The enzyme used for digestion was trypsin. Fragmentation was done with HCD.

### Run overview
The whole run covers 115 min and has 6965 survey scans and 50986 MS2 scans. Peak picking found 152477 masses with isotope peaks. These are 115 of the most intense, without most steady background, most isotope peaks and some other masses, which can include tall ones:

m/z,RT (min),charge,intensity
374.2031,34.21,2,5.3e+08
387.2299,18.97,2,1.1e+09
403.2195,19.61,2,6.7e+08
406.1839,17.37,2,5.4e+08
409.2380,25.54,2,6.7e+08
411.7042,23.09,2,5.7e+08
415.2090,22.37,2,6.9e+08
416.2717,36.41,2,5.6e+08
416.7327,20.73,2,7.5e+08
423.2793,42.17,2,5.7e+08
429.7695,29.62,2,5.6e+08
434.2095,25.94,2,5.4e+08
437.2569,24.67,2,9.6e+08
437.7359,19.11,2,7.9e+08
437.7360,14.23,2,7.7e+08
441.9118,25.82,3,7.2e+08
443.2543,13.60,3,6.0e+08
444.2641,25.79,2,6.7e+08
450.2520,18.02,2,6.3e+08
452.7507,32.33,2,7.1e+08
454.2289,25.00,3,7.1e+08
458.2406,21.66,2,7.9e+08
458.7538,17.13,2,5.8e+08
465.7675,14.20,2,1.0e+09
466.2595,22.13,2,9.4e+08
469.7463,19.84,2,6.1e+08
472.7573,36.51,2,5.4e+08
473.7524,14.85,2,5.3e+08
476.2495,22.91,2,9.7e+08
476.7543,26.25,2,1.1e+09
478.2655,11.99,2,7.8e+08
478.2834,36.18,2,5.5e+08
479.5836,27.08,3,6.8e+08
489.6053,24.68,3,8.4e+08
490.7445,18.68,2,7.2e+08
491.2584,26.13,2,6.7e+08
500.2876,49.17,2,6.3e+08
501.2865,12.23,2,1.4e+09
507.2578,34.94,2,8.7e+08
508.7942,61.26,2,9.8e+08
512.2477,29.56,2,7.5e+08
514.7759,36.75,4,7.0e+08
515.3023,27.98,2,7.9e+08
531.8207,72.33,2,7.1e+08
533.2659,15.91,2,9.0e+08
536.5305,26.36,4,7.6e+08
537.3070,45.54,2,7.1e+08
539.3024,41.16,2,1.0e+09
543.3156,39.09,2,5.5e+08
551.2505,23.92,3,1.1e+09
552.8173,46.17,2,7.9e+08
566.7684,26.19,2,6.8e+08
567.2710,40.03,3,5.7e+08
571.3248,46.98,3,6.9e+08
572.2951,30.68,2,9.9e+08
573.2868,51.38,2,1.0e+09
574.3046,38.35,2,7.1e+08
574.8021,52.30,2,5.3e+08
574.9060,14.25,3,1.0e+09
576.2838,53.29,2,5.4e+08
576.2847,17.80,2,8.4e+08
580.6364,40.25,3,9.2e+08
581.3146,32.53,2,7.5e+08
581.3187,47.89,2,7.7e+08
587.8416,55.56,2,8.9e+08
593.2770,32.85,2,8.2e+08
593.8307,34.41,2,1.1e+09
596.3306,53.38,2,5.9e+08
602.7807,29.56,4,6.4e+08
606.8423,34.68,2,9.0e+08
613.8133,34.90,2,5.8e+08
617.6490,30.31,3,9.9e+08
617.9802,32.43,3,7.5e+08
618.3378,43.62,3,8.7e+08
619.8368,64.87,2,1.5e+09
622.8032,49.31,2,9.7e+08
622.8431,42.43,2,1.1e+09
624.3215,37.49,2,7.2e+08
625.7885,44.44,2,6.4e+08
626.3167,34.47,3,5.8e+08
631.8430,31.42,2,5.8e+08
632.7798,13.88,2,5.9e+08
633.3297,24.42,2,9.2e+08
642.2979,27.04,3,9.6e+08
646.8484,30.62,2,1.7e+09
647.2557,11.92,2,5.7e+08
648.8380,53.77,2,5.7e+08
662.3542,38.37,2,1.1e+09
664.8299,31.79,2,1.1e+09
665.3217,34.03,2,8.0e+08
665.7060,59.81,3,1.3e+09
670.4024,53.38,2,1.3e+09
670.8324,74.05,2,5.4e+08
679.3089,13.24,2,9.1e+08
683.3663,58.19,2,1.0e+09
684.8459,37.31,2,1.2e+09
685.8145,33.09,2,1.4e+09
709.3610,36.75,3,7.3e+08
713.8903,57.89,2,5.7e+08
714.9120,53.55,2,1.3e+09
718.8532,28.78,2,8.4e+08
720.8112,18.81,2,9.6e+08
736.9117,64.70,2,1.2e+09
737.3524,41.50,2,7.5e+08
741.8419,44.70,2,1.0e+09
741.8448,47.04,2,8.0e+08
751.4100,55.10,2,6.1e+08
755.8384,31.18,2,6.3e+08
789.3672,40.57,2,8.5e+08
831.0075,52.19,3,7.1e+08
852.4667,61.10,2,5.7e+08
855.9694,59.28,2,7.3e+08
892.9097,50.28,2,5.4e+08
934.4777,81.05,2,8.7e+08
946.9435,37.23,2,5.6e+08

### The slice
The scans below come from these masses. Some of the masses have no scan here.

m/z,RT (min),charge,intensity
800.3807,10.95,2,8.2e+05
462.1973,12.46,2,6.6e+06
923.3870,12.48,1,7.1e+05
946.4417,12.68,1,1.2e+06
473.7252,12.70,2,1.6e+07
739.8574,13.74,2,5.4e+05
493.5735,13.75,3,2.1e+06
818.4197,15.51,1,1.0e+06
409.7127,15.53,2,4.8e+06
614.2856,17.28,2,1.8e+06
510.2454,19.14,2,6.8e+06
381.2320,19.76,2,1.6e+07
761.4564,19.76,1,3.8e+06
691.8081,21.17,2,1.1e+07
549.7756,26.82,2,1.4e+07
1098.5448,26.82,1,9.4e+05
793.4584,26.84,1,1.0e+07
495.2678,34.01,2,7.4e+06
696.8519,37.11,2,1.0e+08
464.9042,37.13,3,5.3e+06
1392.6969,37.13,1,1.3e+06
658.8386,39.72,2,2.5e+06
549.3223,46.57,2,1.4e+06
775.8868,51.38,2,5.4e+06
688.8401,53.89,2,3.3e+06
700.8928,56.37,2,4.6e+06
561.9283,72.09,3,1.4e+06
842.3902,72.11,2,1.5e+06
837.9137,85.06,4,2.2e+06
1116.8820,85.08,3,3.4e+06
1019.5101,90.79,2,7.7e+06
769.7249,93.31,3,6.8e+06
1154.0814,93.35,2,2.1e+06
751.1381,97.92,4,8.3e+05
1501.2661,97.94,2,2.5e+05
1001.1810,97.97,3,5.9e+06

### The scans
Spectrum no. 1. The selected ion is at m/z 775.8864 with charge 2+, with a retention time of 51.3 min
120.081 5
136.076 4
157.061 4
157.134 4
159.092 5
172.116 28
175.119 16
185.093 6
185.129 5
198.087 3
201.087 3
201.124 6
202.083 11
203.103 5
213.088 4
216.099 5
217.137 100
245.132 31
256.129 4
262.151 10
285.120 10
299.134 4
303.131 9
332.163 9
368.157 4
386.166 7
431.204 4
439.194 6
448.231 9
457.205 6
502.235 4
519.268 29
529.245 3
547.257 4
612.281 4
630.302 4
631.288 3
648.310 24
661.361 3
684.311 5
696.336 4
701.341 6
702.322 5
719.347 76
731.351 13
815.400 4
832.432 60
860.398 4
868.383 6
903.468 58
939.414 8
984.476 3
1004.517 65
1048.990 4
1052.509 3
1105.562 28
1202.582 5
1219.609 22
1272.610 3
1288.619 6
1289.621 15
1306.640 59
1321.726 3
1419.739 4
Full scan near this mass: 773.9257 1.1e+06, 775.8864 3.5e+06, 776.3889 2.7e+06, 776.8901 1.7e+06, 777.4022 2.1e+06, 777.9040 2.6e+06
Possible peptides:
1. MLSNTTAIAEAWSR (0.99)
What each peak is: a2 at 217.137, b7 at 719.347, y9 at 1004.517, b8 at 832.432, y12 at 1306.640, b9 at 903.468, b2 at 245.132, y4 at 519.268, y10 at 1105.562, y11 at 1219.609, y1 at 175.119, b12 at 1289.621, SN internal at 202.083, y2 at 262.151, SNT-H2O internal at 285.120, SNT internal at 303.131, b3 at 332.163, y3 at 448.231, y12-H2O at 1288.619, LS internal at 201.124, TT-H2O internal at 185.093, TT internal at 203.103, AI internal at 185.129, y11-NH3 at 1202.582, NT internal at 216.099, immonium W at 159.092, y3-NH3 at 431.204, b5 at 547.257, b8-NH3 at 815.400, AI-CO internal at 157.134, NT-H2O internal at 198.087, AE internal at 201.087, b5-H2O at 529.245

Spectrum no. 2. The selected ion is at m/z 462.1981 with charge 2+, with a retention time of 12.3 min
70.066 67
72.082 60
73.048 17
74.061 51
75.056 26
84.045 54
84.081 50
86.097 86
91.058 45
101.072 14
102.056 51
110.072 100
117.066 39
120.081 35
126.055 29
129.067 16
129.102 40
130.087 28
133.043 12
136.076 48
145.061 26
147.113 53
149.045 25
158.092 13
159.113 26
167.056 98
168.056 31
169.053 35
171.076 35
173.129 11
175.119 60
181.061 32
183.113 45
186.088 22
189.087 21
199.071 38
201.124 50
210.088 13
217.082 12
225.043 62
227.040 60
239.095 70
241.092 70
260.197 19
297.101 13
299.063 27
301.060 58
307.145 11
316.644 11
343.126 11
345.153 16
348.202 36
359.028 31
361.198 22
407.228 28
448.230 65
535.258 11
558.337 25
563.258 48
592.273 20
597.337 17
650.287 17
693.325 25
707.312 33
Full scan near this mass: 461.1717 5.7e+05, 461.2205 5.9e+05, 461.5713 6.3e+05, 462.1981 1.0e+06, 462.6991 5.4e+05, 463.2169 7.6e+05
Possible peptides:
1. ESGSDSWR (0.99)
What each peak is: y3 at 448.230, y1 at 175.119, immonium E-H2O at 84.045, a1 at 102.056, y4 at 563.258, b2-H2O at 199.071, y6 at 707.312, y2 at 361.198, a2 at 189.087, y5 at 650.287, y6-H2O++ at 345.153, y1-NH3 at 158.092, b2 at 217.082, b4-H2O at 343.126, y5-H2O++ at 316.644

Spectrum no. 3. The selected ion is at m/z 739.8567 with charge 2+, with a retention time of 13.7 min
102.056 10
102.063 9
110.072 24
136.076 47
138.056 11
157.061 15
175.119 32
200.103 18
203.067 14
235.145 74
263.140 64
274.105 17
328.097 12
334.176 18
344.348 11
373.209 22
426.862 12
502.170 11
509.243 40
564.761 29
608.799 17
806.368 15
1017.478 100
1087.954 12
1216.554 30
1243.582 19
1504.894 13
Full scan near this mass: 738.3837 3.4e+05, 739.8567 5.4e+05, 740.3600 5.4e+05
Possible peptides:
1. YVAQPNHNWGHR (0.90)
What each peak is: y8 at 1017.478, a2 at 235.145, b2 at 263.140, immonium Y at 136.076, y8++ at 509.243, y1 at 175.119, y9-NH3++ at 564.761, immonium H at 110.072, b3 at 334.176, AQ internal at 200.103, y10++ at 608.799

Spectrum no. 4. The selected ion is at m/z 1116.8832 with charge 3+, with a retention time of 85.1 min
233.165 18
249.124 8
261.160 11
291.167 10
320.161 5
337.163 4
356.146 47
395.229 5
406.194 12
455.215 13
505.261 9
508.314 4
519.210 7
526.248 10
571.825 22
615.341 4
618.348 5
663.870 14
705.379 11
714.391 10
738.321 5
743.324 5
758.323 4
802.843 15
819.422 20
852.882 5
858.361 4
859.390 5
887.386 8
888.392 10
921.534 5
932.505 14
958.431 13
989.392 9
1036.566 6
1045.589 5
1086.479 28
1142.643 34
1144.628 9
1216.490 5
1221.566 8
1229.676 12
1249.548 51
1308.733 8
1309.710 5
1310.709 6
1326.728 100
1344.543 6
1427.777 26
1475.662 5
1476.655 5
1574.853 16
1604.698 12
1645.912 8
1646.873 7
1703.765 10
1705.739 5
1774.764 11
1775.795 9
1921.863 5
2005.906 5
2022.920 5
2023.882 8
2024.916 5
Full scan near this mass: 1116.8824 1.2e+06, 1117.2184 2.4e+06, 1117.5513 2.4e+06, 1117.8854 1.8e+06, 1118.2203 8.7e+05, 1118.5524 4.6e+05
Possible peptides:
1. FIMDGWHAQYPEEVAFTPSPLLNSLVDSGK (0.99)
What each peak is: y13 at 1326.728, b10 at 1249.548, PEE internal at 356.146, y11 at 1142.643, b9 at 1086.479, y14 at 1427.777, y11++ at 571.825, y8 at 819.422, a2 at 233.165, y15 at 1574.853, b13++ at 802.843, y13++ at 663.870, y9 at 932.505, b8 at 958.431, PEEV internal at 455.215, b13 at 1604.698, y12 at 1229.676, y4 at 406.194, b2 at 261.160, y7 at 705.379, y3 at 291.167, PEEVA internal at 526.248, y14++ at 714.391, b14 at 1703.765, y5 at 505.261, b7 at 887.386, FT internal at 249.124, YPEE internal at 519.210, y13-NH3 isotope at 1310.709, b12++ at 738.321, y10 at 1045.589, b16 at 1921.863, y13-NH3 at 1309.710, y6 at 618.348, a7 at 859.390, PSPL internal at 395.229, b17 at 2022.920, AFT internal at 320.161, PSPLL internal at 508.314, y12++ at 615.341, HAQ internal at 337.163

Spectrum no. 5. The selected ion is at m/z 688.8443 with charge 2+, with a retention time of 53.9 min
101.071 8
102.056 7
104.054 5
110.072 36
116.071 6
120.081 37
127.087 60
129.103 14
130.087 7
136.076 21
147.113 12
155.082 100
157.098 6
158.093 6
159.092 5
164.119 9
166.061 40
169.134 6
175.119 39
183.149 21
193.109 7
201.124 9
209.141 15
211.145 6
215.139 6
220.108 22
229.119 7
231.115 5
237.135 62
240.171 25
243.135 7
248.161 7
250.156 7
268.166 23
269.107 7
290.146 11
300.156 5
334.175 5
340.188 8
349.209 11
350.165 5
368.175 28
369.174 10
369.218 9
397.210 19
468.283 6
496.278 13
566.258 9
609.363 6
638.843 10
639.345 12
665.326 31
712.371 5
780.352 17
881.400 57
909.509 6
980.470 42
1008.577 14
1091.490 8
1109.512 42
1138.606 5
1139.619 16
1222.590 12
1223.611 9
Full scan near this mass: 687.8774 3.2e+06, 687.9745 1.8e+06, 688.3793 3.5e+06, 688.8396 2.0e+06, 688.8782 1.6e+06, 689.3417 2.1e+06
Possible peptides:
1. GPIEVTDVFEDR (0.90)
What each peak is: b2 at 155.082, a2 at 127.087, y7 at 881.400, y9 at 1109.512, y8 at 980.470, y1 at 175.119, immonium F at 120.081, y5 at 665.326, a3 at 240.171, b3 at 268.166, PI-CO internal at 183.149, b4 at 397.210, y6 at 780.352, b5 at 496.278, y10 at 1222.590, y2 at 290.146, y4 at 566.258, VT internal at 201.124, PIE internal at 340.188, IE internal at 243.135, b3-H2O at 250.156, EV internal at 229.119, immonium E at 102.056, PI internal at 211.145, a5 at 468.283, y1-NH3 at 158.093, IE-CO internal at 215.139

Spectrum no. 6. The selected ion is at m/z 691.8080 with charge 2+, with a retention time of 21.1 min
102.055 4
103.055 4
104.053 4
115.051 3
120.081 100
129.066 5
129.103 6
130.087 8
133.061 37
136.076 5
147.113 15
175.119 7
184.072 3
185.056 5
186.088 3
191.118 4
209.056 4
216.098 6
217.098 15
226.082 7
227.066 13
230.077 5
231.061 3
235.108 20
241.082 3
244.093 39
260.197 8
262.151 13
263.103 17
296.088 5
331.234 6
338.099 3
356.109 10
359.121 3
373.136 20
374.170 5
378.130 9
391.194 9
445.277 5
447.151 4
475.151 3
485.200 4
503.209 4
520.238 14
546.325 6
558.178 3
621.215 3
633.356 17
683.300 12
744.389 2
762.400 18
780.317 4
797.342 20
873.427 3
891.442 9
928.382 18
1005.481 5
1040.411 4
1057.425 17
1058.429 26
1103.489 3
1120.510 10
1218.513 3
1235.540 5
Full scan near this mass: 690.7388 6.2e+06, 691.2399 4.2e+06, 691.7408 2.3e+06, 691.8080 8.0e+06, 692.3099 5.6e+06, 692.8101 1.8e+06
Possible peptides:
1. FDDNEESTNAIK (0.99)
What each peak is: immonium F at 120.081, NE internal at 244.093, a2 at 235.108, NEE internal at 373.136, y7 at 762.400, y6 at 633.356, b2 at 263.103, y1 at 147.113, precursor-NH3++ at 683.300, y10 at 1120.510, b3 at 378.130, y8 at 891.442, y1-NH3 at 130.087, y2 at 260.197, NE-H2O internal at 226.082, y5 at 546.325, TN internal at 216.098, y1-H2O at 129.103, y3 at 331.234, y9 at 1005.481, y11 at 1235.540, y4 at 445.277, DN internal at 230.077, STNA internal at 374.170, immonium E at 102.055, y8-H2O at 873.427, b4-NH3 at 475.151, DD internal at 231.061, y10-NH3 at 1103.489, NA internal at 186.088, b5 at 621.215, DNE internal at 359.121, y7-H2O at 744.389

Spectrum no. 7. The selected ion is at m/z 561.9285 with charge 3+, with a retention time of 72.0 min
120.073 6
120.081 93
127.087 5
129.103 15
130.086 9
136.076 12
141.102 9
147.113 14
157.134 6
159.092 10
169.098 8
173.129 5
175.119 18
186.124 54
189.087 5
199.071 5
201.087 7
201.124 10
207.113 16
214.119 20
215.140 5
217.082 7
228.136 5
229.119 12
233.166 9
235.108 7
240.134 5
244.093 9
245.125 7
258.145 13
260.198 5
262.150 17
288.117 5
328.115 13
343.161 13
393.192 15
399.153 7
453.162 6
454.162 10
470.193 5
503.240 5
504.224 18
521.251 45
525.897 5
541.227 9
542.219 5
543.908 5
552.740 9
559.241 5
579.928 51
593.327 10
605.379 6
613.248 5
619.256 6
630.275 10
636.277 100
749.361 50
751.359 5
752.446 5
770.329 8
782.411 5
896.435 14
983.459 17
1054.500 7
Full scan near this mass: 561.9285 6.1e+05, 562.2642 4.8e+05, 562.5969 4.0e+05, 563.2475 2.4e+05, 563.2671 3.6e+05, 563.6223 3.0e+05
Possible peptides:
1. NVESEAASFLDQMSR (0.99)
What each peak is: y5 at 636.277, immonium F at 120.081, a2 at 186.124, y6 at 749.361, y4 at 521.251, b2 at 214.119, y1 at 175.119, y4-NH3 at 504.224, y8 at 983.459, y2 at 262.150, SF-CO internal at 207.113, y3 at 393.192, y7 at 896.435, b3 at 343.161, VE internal at 229.119, VE-CO internal at 201.124, b6 at 630.275, b5-H2O at 541.227, DQ internal at 244.093, b8-H2O at 770.329, y2-NH3 at 245.125, ES internal at 217.082, EA internal at 201.087, y9 at 1054.500, SF internal at 235.108, y5-NH3 at 619.256, y4-H2O at 503.240, b5 at 559.241, ES-CO internal at 189.087, b6-NH3 at 613.248, ES-H2O internal at 199.071, SEA internal at 288.117

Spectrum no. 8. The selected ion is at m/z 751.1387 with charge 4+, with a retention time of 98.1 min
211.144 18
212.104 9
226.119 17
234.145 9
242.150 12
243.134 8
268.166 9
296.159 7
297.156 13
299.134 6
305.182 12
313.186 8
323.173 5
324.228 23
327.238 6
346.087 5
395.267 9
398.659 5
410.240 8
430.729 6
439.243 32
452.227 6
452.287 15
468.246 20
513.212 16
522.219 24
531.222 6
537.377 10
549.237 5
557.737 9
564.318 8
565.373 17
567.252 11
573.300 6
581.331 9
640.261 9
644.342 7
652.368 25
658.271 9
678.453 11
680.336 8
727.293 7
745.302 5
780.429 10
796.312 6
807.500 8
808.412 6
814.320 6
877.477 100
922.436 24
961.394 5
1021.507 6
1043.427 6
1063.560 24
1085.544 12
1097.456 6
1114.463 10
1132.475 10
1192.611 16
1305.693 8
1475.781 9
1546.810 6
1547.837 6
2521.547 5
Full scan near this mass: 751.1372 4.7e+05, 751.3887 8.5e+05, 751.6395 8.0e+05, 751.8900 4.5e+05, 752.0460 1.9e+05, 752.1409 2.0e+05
Possible peptides:
1. QAIDDDSSQTAPILAGLLEWPQALYASK (0.99)
What each peak is: y8 at 877.477, y8++ at 439.243, y6 at 652.368, y9 at 1063.560, PIL internal at 324.228, y4 at 468.246, PI internal at 211.144, PILAGL internal at 565.373, PQ internal at 226.119, y10 at 1192.611, PILAG internal at 452.287, PQA internal at 297.156, LAG internal at 242.150, y3 at 305.182, b11 at 1132.475, b11-H2O at 1114.463, y7 at 780.429, y2 at 234.145, y5 at 581.331, b6 at 658.271, y13 at 1475.781, APIL internal at 395.267, b6-H2O at 640.261, b3 at 313.186, y11 at 1305.693, LE internal at 243.134, PQAL internal at 410.240, y11-H2O++ at 644.342, b3-NH3 at 296.159, b7-H2O at 727.293, y14 at 1546.810, b8-H2O at 814.320, y8-NH3++ at 430.729, b10-H2O at 1043.427, b7 at 745.302, DDD internal at 346.087

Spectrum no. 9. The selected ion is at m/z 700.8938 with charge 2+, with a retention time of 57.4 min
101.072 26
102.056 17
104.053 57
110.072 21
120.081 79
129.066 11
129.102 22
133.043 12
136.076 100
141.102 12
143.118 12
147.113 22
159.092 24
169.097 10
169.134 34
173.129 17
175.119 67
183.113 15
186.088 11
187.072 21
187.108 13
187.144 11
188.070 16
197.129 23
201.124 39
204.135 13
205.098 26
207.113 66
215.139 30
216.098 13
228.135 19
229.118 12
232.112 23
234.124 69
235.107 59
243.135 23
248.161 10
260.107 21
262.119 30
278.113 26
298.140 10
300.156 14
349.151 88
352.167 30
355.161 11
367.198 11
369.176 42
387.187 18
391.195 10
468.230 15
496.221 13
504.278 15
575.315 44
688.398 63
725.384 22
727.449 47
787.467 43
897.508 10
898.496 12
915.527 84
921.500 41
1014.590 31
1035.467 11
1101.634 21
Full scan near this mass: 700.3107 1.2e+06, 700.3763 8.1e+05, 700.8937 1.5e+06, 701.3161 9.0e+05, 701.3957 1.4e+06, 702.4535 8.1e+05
Possible peptides:
1. ADLSVQVIALTDR (0.99)
What each peak is: y8 at 915.527, y1 at 175.119, y6 at 688.398, y5 at 575.315, y7 at 787.467, b4-H2O at 369.176, y9 at 1014.590, immonium Q at 101.072, b2 at 187.072, y10 at 1101.634, b4 at 387.187, y4 at 504.278, b3 at 300.156, y8-NH3 at 898.496, b9 at 897.508, y3 at 391.195

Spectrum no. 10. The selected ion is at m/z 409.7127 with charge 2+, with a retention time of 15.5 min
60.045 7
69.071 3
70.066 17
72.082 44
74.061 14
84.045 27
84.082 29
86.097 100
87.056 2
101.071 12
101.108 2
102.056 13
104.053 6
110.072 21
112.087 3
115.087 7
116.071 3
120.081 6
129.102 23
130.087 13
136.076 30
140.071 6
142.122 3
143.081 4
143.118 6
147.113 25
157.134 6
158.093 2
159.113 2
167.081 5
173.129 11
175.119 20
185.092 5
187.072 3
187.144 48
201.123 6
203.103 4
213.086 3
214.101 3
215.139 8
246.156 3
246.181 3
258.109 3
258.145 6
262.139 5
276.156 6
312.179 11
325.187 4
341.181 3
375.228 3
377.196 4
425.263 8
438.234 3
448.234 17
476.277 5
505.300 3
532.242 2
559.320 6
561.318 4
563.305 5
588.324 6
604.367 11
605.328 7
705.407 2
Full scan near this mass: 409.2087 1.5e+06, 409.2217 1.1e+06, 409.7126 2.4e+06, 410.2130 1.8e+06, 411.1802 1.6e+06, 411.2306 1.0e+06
Possible peptides:
1. EGAIAMAR (0.99)
What each peak is: immonium L/I at 86.097, immonium E-H2O at 84.045, y1 at 175.119, y4 at 448.234, a1 at 102.056, immonium M at 104.053, y3 at 377.196, y5 at 561.318, b3 at 258.109, b2 at 187.072, y2 at 246.156, immonium R-NH3 at 112.087, y1-NH3 at 158.093

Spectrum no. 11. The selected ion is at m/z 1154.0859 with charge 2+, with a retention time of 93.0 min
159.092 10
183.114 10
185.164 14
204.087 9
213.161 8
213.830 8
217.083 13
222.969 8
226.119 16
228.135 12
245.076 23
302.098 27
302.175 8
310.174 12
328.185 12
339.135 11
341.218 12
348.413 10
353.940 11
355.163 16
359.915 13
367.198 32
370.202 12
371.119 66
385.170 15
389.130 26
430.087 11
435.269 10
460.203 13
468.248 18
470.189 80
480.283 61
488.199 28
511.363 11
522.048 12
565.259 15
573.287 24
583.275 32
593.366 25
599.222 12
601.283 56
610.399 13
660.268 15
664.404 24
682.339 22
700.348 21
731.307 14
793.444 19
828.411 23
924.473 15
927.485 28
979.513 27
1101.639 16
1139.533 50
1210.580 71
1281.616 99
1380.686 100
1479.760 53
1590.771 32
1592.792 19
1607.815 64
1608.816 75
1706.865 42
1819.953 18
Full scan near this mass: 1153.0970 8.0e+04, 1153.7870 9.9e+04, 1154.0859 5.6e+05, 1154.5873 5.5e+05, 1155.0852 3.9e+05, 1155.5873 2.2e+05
Possible peptides:
1. DEGSVLVQVVAAC[Carbamidomethyl]GEEAILGYK (0.99)
What each peak is: y13 at 1380.686, y12 at 1281.616, b5-H2O at 470.189, y15 isotope at 1608.816, y11 at 1210.580, b4-H2O at 371.119, y15 at 1607.815, y4 at 480.283, b6 at 601.283, y14 at 1479.760, y10 at 1139.533, y16 at 1706.865, b6-H2O at 583.275, y3 at 367.198, y15-NH3 at 1590.771, b9 at 927.485, b5 at 488.199, b3 at 302.098, y9 at 979.513, b4 at 389.130, y5 at 593.366, a6 at 573.287, y6 at 664.404, b2 at 245.076, b8 at 828.411, b7-H2O at 682.339, b7 at 700.348, y7 at 793.444, y17 at 1819.953, VL-CO internal at 185.164, a5 at 460.203, a2 at 217.083, VQ internal at 228.135, LVQ internal at 341.218, y2 at 310.174, VL internal at 213.161

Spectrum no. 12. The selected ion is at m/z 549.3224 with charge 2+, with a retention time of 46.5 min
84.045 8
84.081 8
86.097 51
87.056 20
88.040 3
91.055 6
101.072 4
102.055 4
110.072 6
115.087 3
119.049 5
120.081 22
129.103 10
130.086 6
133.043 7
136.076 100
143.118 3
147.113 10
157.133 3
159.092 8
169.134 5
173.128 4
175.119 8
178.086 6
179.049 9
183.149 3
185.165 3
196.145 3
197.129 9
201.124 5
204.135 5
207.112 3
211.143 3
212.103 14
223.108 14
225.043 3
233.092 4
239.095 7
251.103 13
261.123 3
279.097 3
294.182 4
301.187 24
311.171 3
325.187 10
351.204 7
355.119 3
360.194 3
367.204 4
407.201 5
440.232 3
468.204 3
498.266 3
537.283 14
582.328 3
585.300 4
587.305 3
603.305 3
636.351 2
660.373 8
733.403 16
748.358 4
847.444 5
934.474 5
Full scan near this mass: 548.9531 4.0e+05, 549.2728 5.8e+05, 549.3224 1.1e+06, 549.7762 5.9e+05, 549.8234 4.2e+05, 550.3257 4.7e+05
Possible peptides:
1. LPNLPYVPGK (0.98)
What each peak is: immonium Y at 136.076, immonium L/I at 86.097, y3 at 301.187, immonium N at 87.056, PN internal at 212.103, b3 at 325.187, y1 at 147.113, y1-H2O at 129.103, VP internal at 197.129, y6 at 660.373, immonium K-NH3 at 84.081, y1-NH3 at 130.086, VP-CO internal at 169.134, y2 at 204.135, PNLPY internal at 585.300, a2 at 183.149, b2 at 211.143, PY internal at 261.123, PYV internal at 360.194
Likely co-fragmented peptide: YSNPVWGFK, charge 2, m/z 549.28; its peaks: b2 at 251.103, y2 at 294.182, y3 at 351.204, y4 at 537.283, y5 at 636.351, y6 at 733.403, y7 at 847.444, y8 at 934.474

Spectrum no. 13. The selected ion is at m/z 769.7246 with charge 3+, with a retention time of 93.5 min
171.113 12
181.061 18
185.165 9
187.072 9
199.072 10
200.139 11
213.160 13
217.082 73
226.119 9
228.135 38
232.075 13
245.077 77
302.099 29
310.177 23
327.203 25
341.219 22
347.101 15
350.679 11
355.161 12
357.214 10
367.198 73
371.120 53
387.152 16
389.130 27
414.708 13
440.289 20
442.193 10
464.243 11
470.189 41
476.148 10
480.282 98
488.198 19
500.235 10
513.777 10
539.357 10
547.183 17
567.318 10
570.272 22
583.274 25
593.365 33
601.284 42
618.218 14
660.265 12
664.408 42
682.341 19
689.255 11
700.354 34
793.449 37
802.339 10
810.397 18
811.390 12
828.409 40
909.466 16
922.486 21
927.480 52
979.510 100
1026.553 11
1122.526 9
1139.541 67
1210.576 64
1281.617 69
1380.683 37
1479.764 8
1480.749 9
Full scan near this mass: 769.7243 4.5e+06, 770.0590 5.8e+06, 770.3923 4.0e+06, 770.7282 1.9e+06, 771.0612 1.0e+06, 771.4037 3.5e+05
Same neutral mass as scan 11, at another charge. Recurring here: that scan's y6, y7, y9, y10, y11, y12, y13 and y14.
Possible peptides:
1. DEGSVLVQVVAAC[Carbamidomethyl]GEEAILGYK (0.99)
What each peak is: y9 at 979.510, y4 at 480.282, b2 at 245.077, y3 at 367.198, a2 at 217.082, y12 at 1281.617, y10 at 1139.541, y11 at 1210.576, b4-H2O at 371.120, b9 at 927.480, b6 at 601.284, y6 at 664.408, b5-H2O at 470.189, b8 at 828.409, VQ internal at 228.135, y7 at 793.449, y13 at 1380.683, b7 at 700.354, y5 at 593.365, b3 at 302.099, b4 at 389.130, b6-H2O at 583.274, VQV internal at 327.203, y2 at 310.177, LVQ internal at 341.219, y10++ at 570.272, y8 at 922.486, VLVQ internal at 440.289, b7-H2O at 682.341, b5 at 488.198, b8-H2O at 810.397, b9-H2O at 909.466, GEEA internal at 387.152, C[Carbamidomethyl]GE internal at 347.101, VL internal at 213.160, AC[Carbamidomethyl] internal at 232.075, VA internal at 171.113, b8-NH3 at 811.390, VQ-CO internal at 200.139, b10 at 1026.553, C[Carbamidomethyl]GEE internal at 476.148, GSVL internal at 357.214, EG internal at 187.072, y10-NH3 at 1122.526, VL-CO internal at 185.165, y14 at 1479.764

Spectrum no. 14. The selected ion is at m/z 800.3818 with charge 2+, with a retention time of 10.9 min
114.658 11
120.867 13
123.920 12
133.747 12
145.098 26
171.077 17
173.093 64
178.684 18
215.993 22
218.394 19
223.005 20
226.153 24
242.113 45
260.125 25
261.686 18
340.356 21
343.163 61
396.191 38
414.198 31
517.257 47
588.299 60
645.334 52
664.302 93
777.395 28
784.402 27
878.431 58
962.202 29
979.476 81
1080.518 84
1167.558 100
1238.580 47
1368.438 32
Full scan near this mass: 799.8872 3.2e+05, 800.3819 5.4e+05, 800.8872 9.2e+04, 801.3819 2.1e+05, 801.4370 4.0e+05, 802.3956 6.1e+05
Possible peptides:
1. TASTASTTTINSSNSR isolated at M+1 (0.90)
What each peak is: y11 at 1167.558, y6 at 664.302, y10 at 1080.518, y9 at 979.476, b2 at 173.093, b4-H2O at 343.163, y8 at 878.431, y12 at 1238.580, b3-H2O at 242.113, b5-H2O at 414.198, y7 at 777.395, a2 at 145.098, b3 at 260.125

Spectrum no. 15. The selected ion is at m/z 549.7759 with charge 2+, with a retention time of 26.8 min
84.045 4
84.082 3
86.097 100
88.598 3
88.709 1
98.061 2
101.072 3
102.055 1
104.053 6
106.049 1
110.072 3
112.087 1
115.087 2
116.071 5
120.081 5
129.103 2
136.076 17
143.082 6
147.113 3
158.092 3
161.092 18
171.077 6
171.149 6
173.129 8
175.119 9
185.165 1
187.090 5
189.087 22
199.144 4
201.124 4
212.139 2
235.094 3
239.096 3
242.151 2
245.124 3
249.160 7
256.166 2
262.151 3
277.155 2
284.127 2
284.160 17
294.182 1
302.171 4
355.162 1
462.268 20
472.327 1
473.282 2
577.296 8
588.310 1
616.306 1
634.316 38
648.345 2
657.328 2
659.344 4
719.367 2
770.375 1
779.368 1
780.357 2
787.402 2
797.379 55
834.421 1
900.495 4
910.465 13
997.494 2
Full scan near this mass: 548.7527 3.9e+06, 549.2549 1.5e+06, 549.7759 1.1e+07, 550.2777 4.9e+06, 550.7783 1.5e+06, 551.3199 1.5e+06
Possible peptides:
1. TSIYGDSLSR (0.99)
What each peak is: immonium L/I at 86.097, y7 at 797.379, y6 at 634.316, b2 at 189.087, y4 at 462.268, a2 at 161.092, b3-H2O at 284.160, immonium Y at 136.076, y8 at 910.465, y1 at 175.119, SI-CO internal at 173.129, y5 at 577.296, IY-CO internal at 249.160, b2-H2O at 171.077, b3 at 302.171, SI internal at 201.124, y2 at 262.151, y2-NH3 at 245.124, y1-NH3 at 158.092, y9 at 997.494, y7-NH3 at 780.357, IY internal at 277.155, y6-H2O at 616.306, immonium R-NH3 at 112.087, y7-H2O at 779.368

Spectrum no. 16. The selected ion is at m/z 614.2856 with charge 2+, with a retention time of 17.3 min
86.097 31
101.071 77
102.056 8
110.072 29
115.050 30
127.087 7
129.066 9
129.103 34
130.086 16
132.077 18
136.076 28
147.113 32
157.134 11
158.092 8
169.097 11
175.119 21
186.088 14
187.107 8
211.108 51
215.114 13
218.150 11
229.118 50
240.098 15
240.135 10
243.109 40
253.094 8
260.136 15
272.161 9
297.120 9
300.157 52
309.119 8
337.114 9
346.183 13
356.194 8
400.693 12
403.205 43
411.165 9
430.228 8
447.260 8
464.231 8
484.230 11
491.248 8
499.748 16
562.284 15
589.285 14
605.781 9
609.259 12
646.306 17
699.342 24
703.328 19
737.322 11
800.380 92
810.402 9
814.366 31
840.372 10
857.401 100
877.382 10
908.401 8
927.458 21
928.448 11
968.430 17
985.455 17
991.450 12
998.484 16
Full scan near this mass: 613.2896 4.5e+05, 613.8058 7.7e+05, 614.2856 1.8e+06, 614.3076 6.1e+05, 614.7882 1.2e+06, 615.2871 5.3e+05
Possible peptides:
1. GGQQGPGGWGGGGR (0.99)
What each peak is: y10 at 857.401, y9 at 800.380, immonium Q at 101.071, y5 at 403.205, b3 at 243.109, b2 at 115.050, y1 at 175.119, y8 at 703.328, y11 at 985.455, y11-NH3 at 968.430, y7 at 646.306, y6 at 589.285, a3 at 215.114, y4 at 346.183, y9++ at 400.693, y10-NH3 at 840.372, b5-NH3 at 411.165, y1-NH3 at 158.092

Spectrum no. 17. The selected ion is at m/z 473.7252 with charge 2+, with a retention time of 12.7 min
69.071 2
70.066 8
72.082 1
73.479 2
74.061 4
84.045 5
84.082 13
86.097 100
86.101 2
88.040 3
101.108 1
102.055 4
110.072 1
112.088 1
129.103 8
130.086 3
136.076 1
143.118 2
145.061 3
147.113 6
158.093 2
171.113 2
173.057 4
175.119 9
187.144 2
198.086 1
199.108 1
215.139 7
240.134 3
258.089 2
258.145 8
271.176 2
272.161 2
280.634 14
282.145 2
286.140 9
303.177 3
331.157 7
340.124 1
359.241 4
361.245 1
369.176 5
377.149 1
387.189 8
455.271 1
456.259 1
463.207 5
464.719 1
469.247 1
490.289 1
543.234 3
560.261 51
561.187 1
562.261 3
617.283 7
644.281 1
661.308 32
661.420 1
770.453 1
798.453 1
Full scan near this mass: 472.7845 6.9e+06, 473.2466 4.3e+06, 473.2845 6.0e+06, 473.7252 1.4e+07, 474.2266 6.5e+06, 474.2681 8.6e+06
Possible peptides:
1. DGITPC[Carbamidomethyl]QR (0.99)
What each peak is: immonium L/I at 86.097, y4 at 560.261, y5 at 661.308, y4++ at 280.634, b3 at 286.140, y1 at 175.119, b4 at 387.189, immonium P at 70.066, a3 at 258.145, IT internal at 215.139, y5++ at 331.157, y3 at 463.207, immonium Q-NH3 at 84.045, b4-H2O at 369.176, b2 at 173.057, immonium T at 74.061, a1 at 88.040, y4-NH3 at 543.234, a2 at 145.061, y2 at 303.177, GIT internal at 272.161, GI internal at 171.113, IT-CO internal at 187.144, GI-CO internal at 143.118, y1-NH3 at 158.093, PC[Carbamidomethyl] internal at 258.089, immonium R-NH3 at 112.088, b6 at 644.281, TP internal at 199.108, precursor-H2O++ at 464.719

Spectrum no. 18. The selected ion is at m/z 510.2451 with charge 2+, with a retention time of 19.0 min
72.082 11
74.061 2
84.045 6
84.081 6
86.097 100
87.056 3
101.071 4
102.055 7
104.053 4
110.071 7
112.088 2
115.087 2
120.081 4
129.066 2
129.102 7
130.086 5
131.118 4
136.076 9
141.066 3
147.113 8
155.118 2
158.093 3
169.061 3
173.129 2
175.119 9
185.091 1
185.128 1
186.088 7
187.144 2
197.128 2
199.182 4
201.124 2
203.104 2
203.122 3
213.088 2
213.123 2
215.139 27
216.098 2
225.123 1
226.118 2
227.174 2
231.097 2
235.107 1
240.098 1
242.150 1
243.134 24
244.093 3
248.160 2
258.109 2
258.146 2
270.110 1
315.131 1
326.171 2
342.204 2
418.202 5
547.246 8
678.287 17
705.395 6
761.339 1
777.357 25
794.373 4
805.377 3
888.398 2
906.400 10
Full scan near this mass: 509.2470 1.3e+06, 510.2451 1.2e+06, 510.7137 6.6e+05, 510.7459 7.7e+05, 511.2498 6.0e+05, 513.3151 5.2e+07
Possible peptides:
1. IEVMENER (0.99)
What each peak is: immonium L/I at 86.097, a2 at 215.139, y6 at 777.357, b2 at 243.134, y5 at 678.287, immonium V at 72.082, y7 at 906.400, y1 at 175.119, y4 at 547.246, immonium E at 102.055, immonium E-H2O at 84.045, y3 at 418.202, immonium M at 104.053, EN internal at 244.093, immonium N at 87.056, y1-NH3 at 158.093, b3 at 342.204, immonium R-NH3 at 112.088, EN-CO internal at 216.098, b2-H2O at 225.123

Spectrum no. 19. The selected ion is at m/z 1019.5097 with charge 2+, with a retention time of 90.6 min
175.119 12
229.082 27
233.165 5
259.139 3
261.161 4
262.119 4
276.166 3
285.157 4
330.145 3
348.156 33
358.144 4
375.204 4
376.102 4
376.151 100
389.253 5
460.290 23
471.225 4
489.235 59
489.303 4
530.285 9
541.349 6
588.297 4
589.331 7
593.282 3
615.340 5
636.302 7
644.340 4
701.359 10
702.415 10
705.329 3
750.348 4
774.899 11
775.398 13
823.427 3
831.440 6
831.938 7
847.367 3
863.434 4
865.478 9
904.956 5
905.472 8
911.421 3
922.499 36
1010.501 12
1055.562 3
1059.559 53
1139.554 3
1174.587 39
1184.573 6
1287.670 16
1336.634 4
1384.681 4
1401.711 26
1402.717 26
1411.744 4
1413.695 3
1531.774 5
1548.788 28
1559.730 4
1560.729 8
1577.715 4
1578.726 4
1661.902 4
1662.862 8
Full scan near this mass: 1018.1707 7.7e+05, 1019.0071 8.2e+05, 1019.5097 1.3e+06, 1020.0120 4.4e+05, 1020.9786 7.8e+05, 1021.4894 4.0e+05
Possible peptides: not identified

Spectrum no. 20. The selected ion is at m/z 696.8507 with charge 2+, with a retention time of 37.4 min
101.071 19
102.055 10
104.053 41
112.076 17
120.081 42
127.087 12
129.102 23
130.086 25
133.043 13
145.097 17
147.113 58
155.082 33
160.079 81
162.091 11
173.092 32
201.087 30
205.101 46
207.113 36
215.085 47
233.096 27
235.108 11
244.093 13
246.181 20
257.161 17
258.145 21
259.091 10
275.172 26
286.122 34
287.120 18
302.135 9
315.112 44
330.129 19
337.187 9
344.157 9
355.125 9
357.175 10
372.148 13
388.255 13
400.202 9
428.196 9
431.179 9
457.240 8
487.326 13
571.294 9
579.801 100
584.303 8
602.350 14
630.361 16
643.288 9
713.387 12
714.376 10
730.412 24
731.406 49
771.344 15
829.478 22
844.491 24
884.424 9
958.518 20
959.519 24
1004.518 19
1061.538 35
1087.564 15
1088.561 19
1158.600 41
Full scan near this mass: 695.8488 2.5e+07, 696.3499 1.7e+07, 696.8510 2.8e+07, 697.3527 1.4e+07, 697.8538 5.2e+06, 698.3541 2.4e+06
Possible peptides:
1. FSPGC[Carbamidomethyl]LTNQIQK (0.99)
What each peak is: y10++ at 579.801, y1 at 147.113, y6 at 731.406, PGC[Carbamidomethyl] internal at 315.112, immonium F at 120.081, y10 at 1158.600, a2 at 207.113, y9 at 1061.538, y2 at 275.172, y1-NH3 at 130.086, y7 at 844.491, y1-H2O at 129.102, y2-NH3 at 258.145, immonium Q at 101.071, y8 at 1004.518, y2-H2O at 257.161, y5 at 630.361, y3 at 388.255, immonium C(cam) at 133.043, y6-H2O at 713.387, b2 at 235.108, y6-NH3 at 714.376, PGC[Carbamidomethyl]L internal at 428.196, PGC[Carbamidomethyl]LTN internal at 643.288, TNQ internal at 344.157, y10-NH3++ at 571.294, LTNQ internal at 457.240

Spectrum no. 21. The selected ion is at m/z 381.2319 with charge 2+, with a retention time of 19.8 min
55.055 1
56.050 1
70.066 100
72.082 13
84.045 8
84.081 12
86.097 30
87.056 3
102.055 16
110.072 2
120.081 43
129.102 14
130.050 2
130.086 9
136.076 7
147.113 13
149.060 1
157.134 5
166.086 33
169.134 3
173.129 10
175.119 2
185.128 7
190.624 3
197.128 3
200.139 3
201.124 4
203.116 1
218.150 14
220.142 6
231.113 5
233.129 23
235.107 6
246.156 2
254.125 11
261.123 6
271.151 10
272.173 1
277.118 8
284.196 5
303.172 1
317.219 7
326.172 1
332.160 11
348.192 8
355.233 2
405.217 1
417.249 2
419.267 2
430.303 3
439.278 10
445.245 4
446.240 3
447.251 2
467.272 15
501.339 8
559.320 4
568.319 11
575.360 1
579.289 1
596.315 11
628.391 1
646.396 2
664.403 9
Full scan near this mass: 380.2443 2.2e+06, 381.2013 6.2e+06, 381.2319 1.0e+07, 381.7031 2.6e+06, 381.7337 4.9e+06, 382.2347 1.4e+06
Possible peptides:
1. PYALVAK (0.99)
What each peak is: immonium P at 70.066, immonium L/I at 86.097, a2 at 233.129, y1-H2O at 129.102, y2 at 218.150, immonium V at 72.082, y1 at 147.113, immonium K-NH3 at 84.081, b3 at 332.160, y1-NH3 at 130.086, y6 at 664.403, y5 at 501.339, YAL internal at 348.192, immonium Y at 136.076, AL internal at 185.128, y3 at 317.219, YA internal at 235.107, b2 at 261.123, AL-CO internal at 157.134, ALV internal at 284.196, b4 at 445.245, y2-NH3 at 201.124, y4 at 430.303, y2-H2O at 200.139, a4 at 417.249, ALVA internal at 355.233

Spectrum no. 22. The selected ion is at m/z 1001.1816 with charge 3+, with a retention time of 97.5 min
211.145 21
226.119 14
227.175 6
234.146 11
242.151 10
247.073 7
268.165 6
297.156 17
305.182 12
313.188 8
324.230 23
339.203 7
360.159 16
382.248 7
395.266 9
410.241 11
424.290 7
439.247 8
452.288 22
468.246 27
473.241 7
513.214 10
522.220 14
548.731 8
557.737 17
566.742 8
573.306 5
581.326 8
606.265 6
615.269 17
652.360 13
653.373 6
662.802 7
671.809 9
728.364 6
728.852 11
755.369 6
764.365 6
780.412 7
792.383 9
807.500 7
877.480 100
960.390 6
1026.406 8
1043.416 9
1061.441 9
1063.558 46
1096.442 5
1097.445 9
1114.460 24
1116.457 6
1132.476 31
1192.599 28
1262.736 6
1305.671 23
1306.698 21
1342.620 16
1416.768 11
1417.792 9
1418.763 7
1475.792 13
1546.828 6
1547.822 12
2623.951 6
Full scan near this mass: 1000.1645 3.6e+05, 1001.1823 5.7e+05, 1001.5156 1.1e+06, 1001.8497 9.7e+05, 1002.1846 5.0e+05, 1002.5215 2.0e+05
Same neutral mass as scan 8, in a different charge state. The peaks in common include that scan's y5, y6, y8, y8++, y9, y10, y13 and y14.
Possible peptides:
1. QAIDDDSSQTAPILAGLLEWPQALYASK (0.98)
What each peak is: y8 at 877.480, y9 at 1063.558, b11 at 1132.476, y10 at 1192.599, y4 at 468.246, b11-H2O at 1114.460, PIL internal at 324.230, PILAG internal at 452.288, PI internal at 211.145, PQA internal at 297.156, b13 at 1342.620, PQ internal at 226.119, y6 at 652.360, y13 at 1475.792, y3 at 305.182, y2 at 234.146, PQAL internal at 410.241, LAG internal at 242.151, b10 at 1061.441, APIL internal at 395.266, y5 at 581.326, y8++ at 439.247, b3 at 313.188, y12 at 1418.763, IL internal at 227.175, b9 at 960.390, y14 at 1546.828, PQALY internal at 573.306

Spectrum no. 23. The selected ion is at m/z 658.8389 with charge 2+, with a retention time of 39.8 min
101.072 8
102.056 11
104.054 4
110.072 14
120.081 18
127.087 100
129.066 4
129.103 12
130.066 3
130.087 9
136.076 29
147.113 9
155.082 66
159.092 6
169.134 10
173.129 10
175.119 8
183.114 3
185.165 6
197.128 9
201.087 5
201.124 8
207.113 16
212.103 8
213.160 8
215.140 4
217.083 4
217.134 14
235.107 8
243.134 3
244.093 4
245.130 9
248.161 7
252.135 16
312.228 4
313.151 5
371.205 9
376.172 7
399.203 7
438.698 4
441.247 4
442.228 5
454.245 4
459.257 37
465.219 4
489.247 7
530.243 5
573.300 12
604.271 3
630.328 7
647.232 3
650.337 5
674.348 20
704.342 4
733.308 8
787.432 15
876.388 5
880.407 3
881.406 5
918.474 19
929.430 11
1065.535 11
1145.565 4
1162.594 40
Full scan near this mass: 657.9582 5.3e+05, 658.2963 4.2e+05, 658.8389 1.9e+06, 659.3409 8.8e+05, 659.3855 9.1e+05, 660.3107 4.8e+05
Possible peptides:
1. GPPFMITNPNTK (0.99)
What each peak is: a2 at 127.087, b2 at 155.082, y10 at 1162.594, y4 at 459.257, y6 at 674.348, y8 at 918.474, immonium F at 120.081, b3 at 252.135, y7 at 787.432, PF-CO internal at 217.134, y1-H2O at 129.103, y5 at 573.300, y9 at 1065.535, y1 at 147.113, IT-H2O internal at 197.128, PF internal at 245.130, y1-NH3 at 130.087, NP internal at 212.103, y2 at 248.161, y11++ at 630.328, b4 at 399.203, PFM internal at 376.172, y4-NH3 at 442.228, b5 at 530.243, TNP internal at 313.151, PFMITN internal at 704.342, y10-NH3 at 1145.565, IT internal at 215.140, y4-H2O at 441.247, immonium M at 104.054

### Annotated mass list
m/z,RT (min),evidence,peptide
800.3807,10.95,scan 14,TASTASTTTINSSNSR isolated at M+1
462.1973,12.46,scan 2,ESGSDSWR
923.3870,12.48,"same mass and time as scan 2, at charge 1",ESGSDSWR
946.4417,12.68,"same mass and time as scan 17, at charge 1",DGITPC[Carbamidomethyl]QR
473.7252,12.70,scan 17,DGITPC[Carbamidomethyl]QR
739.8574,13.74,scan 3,YVAQPNHNWGHR
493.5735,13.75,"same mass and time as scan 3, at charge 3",YVAQPNHNWGHR
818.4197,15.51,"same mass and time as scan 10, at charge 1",EGAIAMAR
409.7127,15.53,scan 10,EGAIAMAR
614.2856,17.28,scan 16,GGQQGPGGWGGGGR
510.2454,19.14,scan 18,IEVMENER
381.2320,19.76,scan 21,PYALVAK
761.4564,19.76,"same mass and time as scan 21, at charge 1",PYALVAK
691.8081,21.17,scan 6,FDDNEESTNAIK
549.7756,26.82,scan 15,TSIYGDSLSR
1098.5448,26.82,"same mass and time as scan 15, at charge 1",TSIYGDSLSR
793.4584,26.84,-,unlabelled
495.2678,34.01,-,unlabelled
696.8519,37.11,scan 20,FSPGC[Carbamidomethyl]LTNQIQK
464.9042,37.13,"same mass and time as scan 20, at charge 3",FSPGC[Carbamidomethyl]LTNQIQK
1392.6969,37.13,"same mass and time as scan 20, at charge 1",FSPGC[Carbamidomethyl]LTNQIQK
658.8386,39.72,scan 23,GPPFMITNPNTK
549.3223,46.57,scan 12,LPNLPYVPGK
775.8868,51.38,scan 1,MLSNTTAIAEAWSR
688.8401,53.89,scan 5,GPIEVTDVFEDR
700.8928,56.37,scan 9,ADLSVQVIALTDR
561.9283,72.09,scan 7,NVESEAASFLDQMSR
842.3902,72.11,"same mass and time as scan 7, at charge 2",NVESEAASFLDQMSR
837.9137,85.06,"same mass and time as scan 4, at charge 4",FIMDGWHAQYPEEVAFTPSPLLNSLVDSGK
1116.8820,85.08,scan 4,FIMDGWHAQYPEEVAFTPSPLLNSLVDSGK
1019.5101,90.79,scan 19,unlabelled
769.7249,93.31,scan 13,DEGSVLVQVVAAC[Carbamidomethyl]GEEAILGYK
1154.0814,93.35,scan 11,DEGSVLVQVVAAC[Carbamidomethyl]GEEAILGYK
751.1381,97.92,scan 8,QAIDDDSSQTAPILAGLLEWPQALYASK
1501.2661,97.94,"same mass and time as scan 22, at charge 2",QAIDDDSSQTAPILAGLLEWPQALYASK
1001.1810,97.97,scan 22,QAIDDDSSQTAPILAGLLEWPQALYASK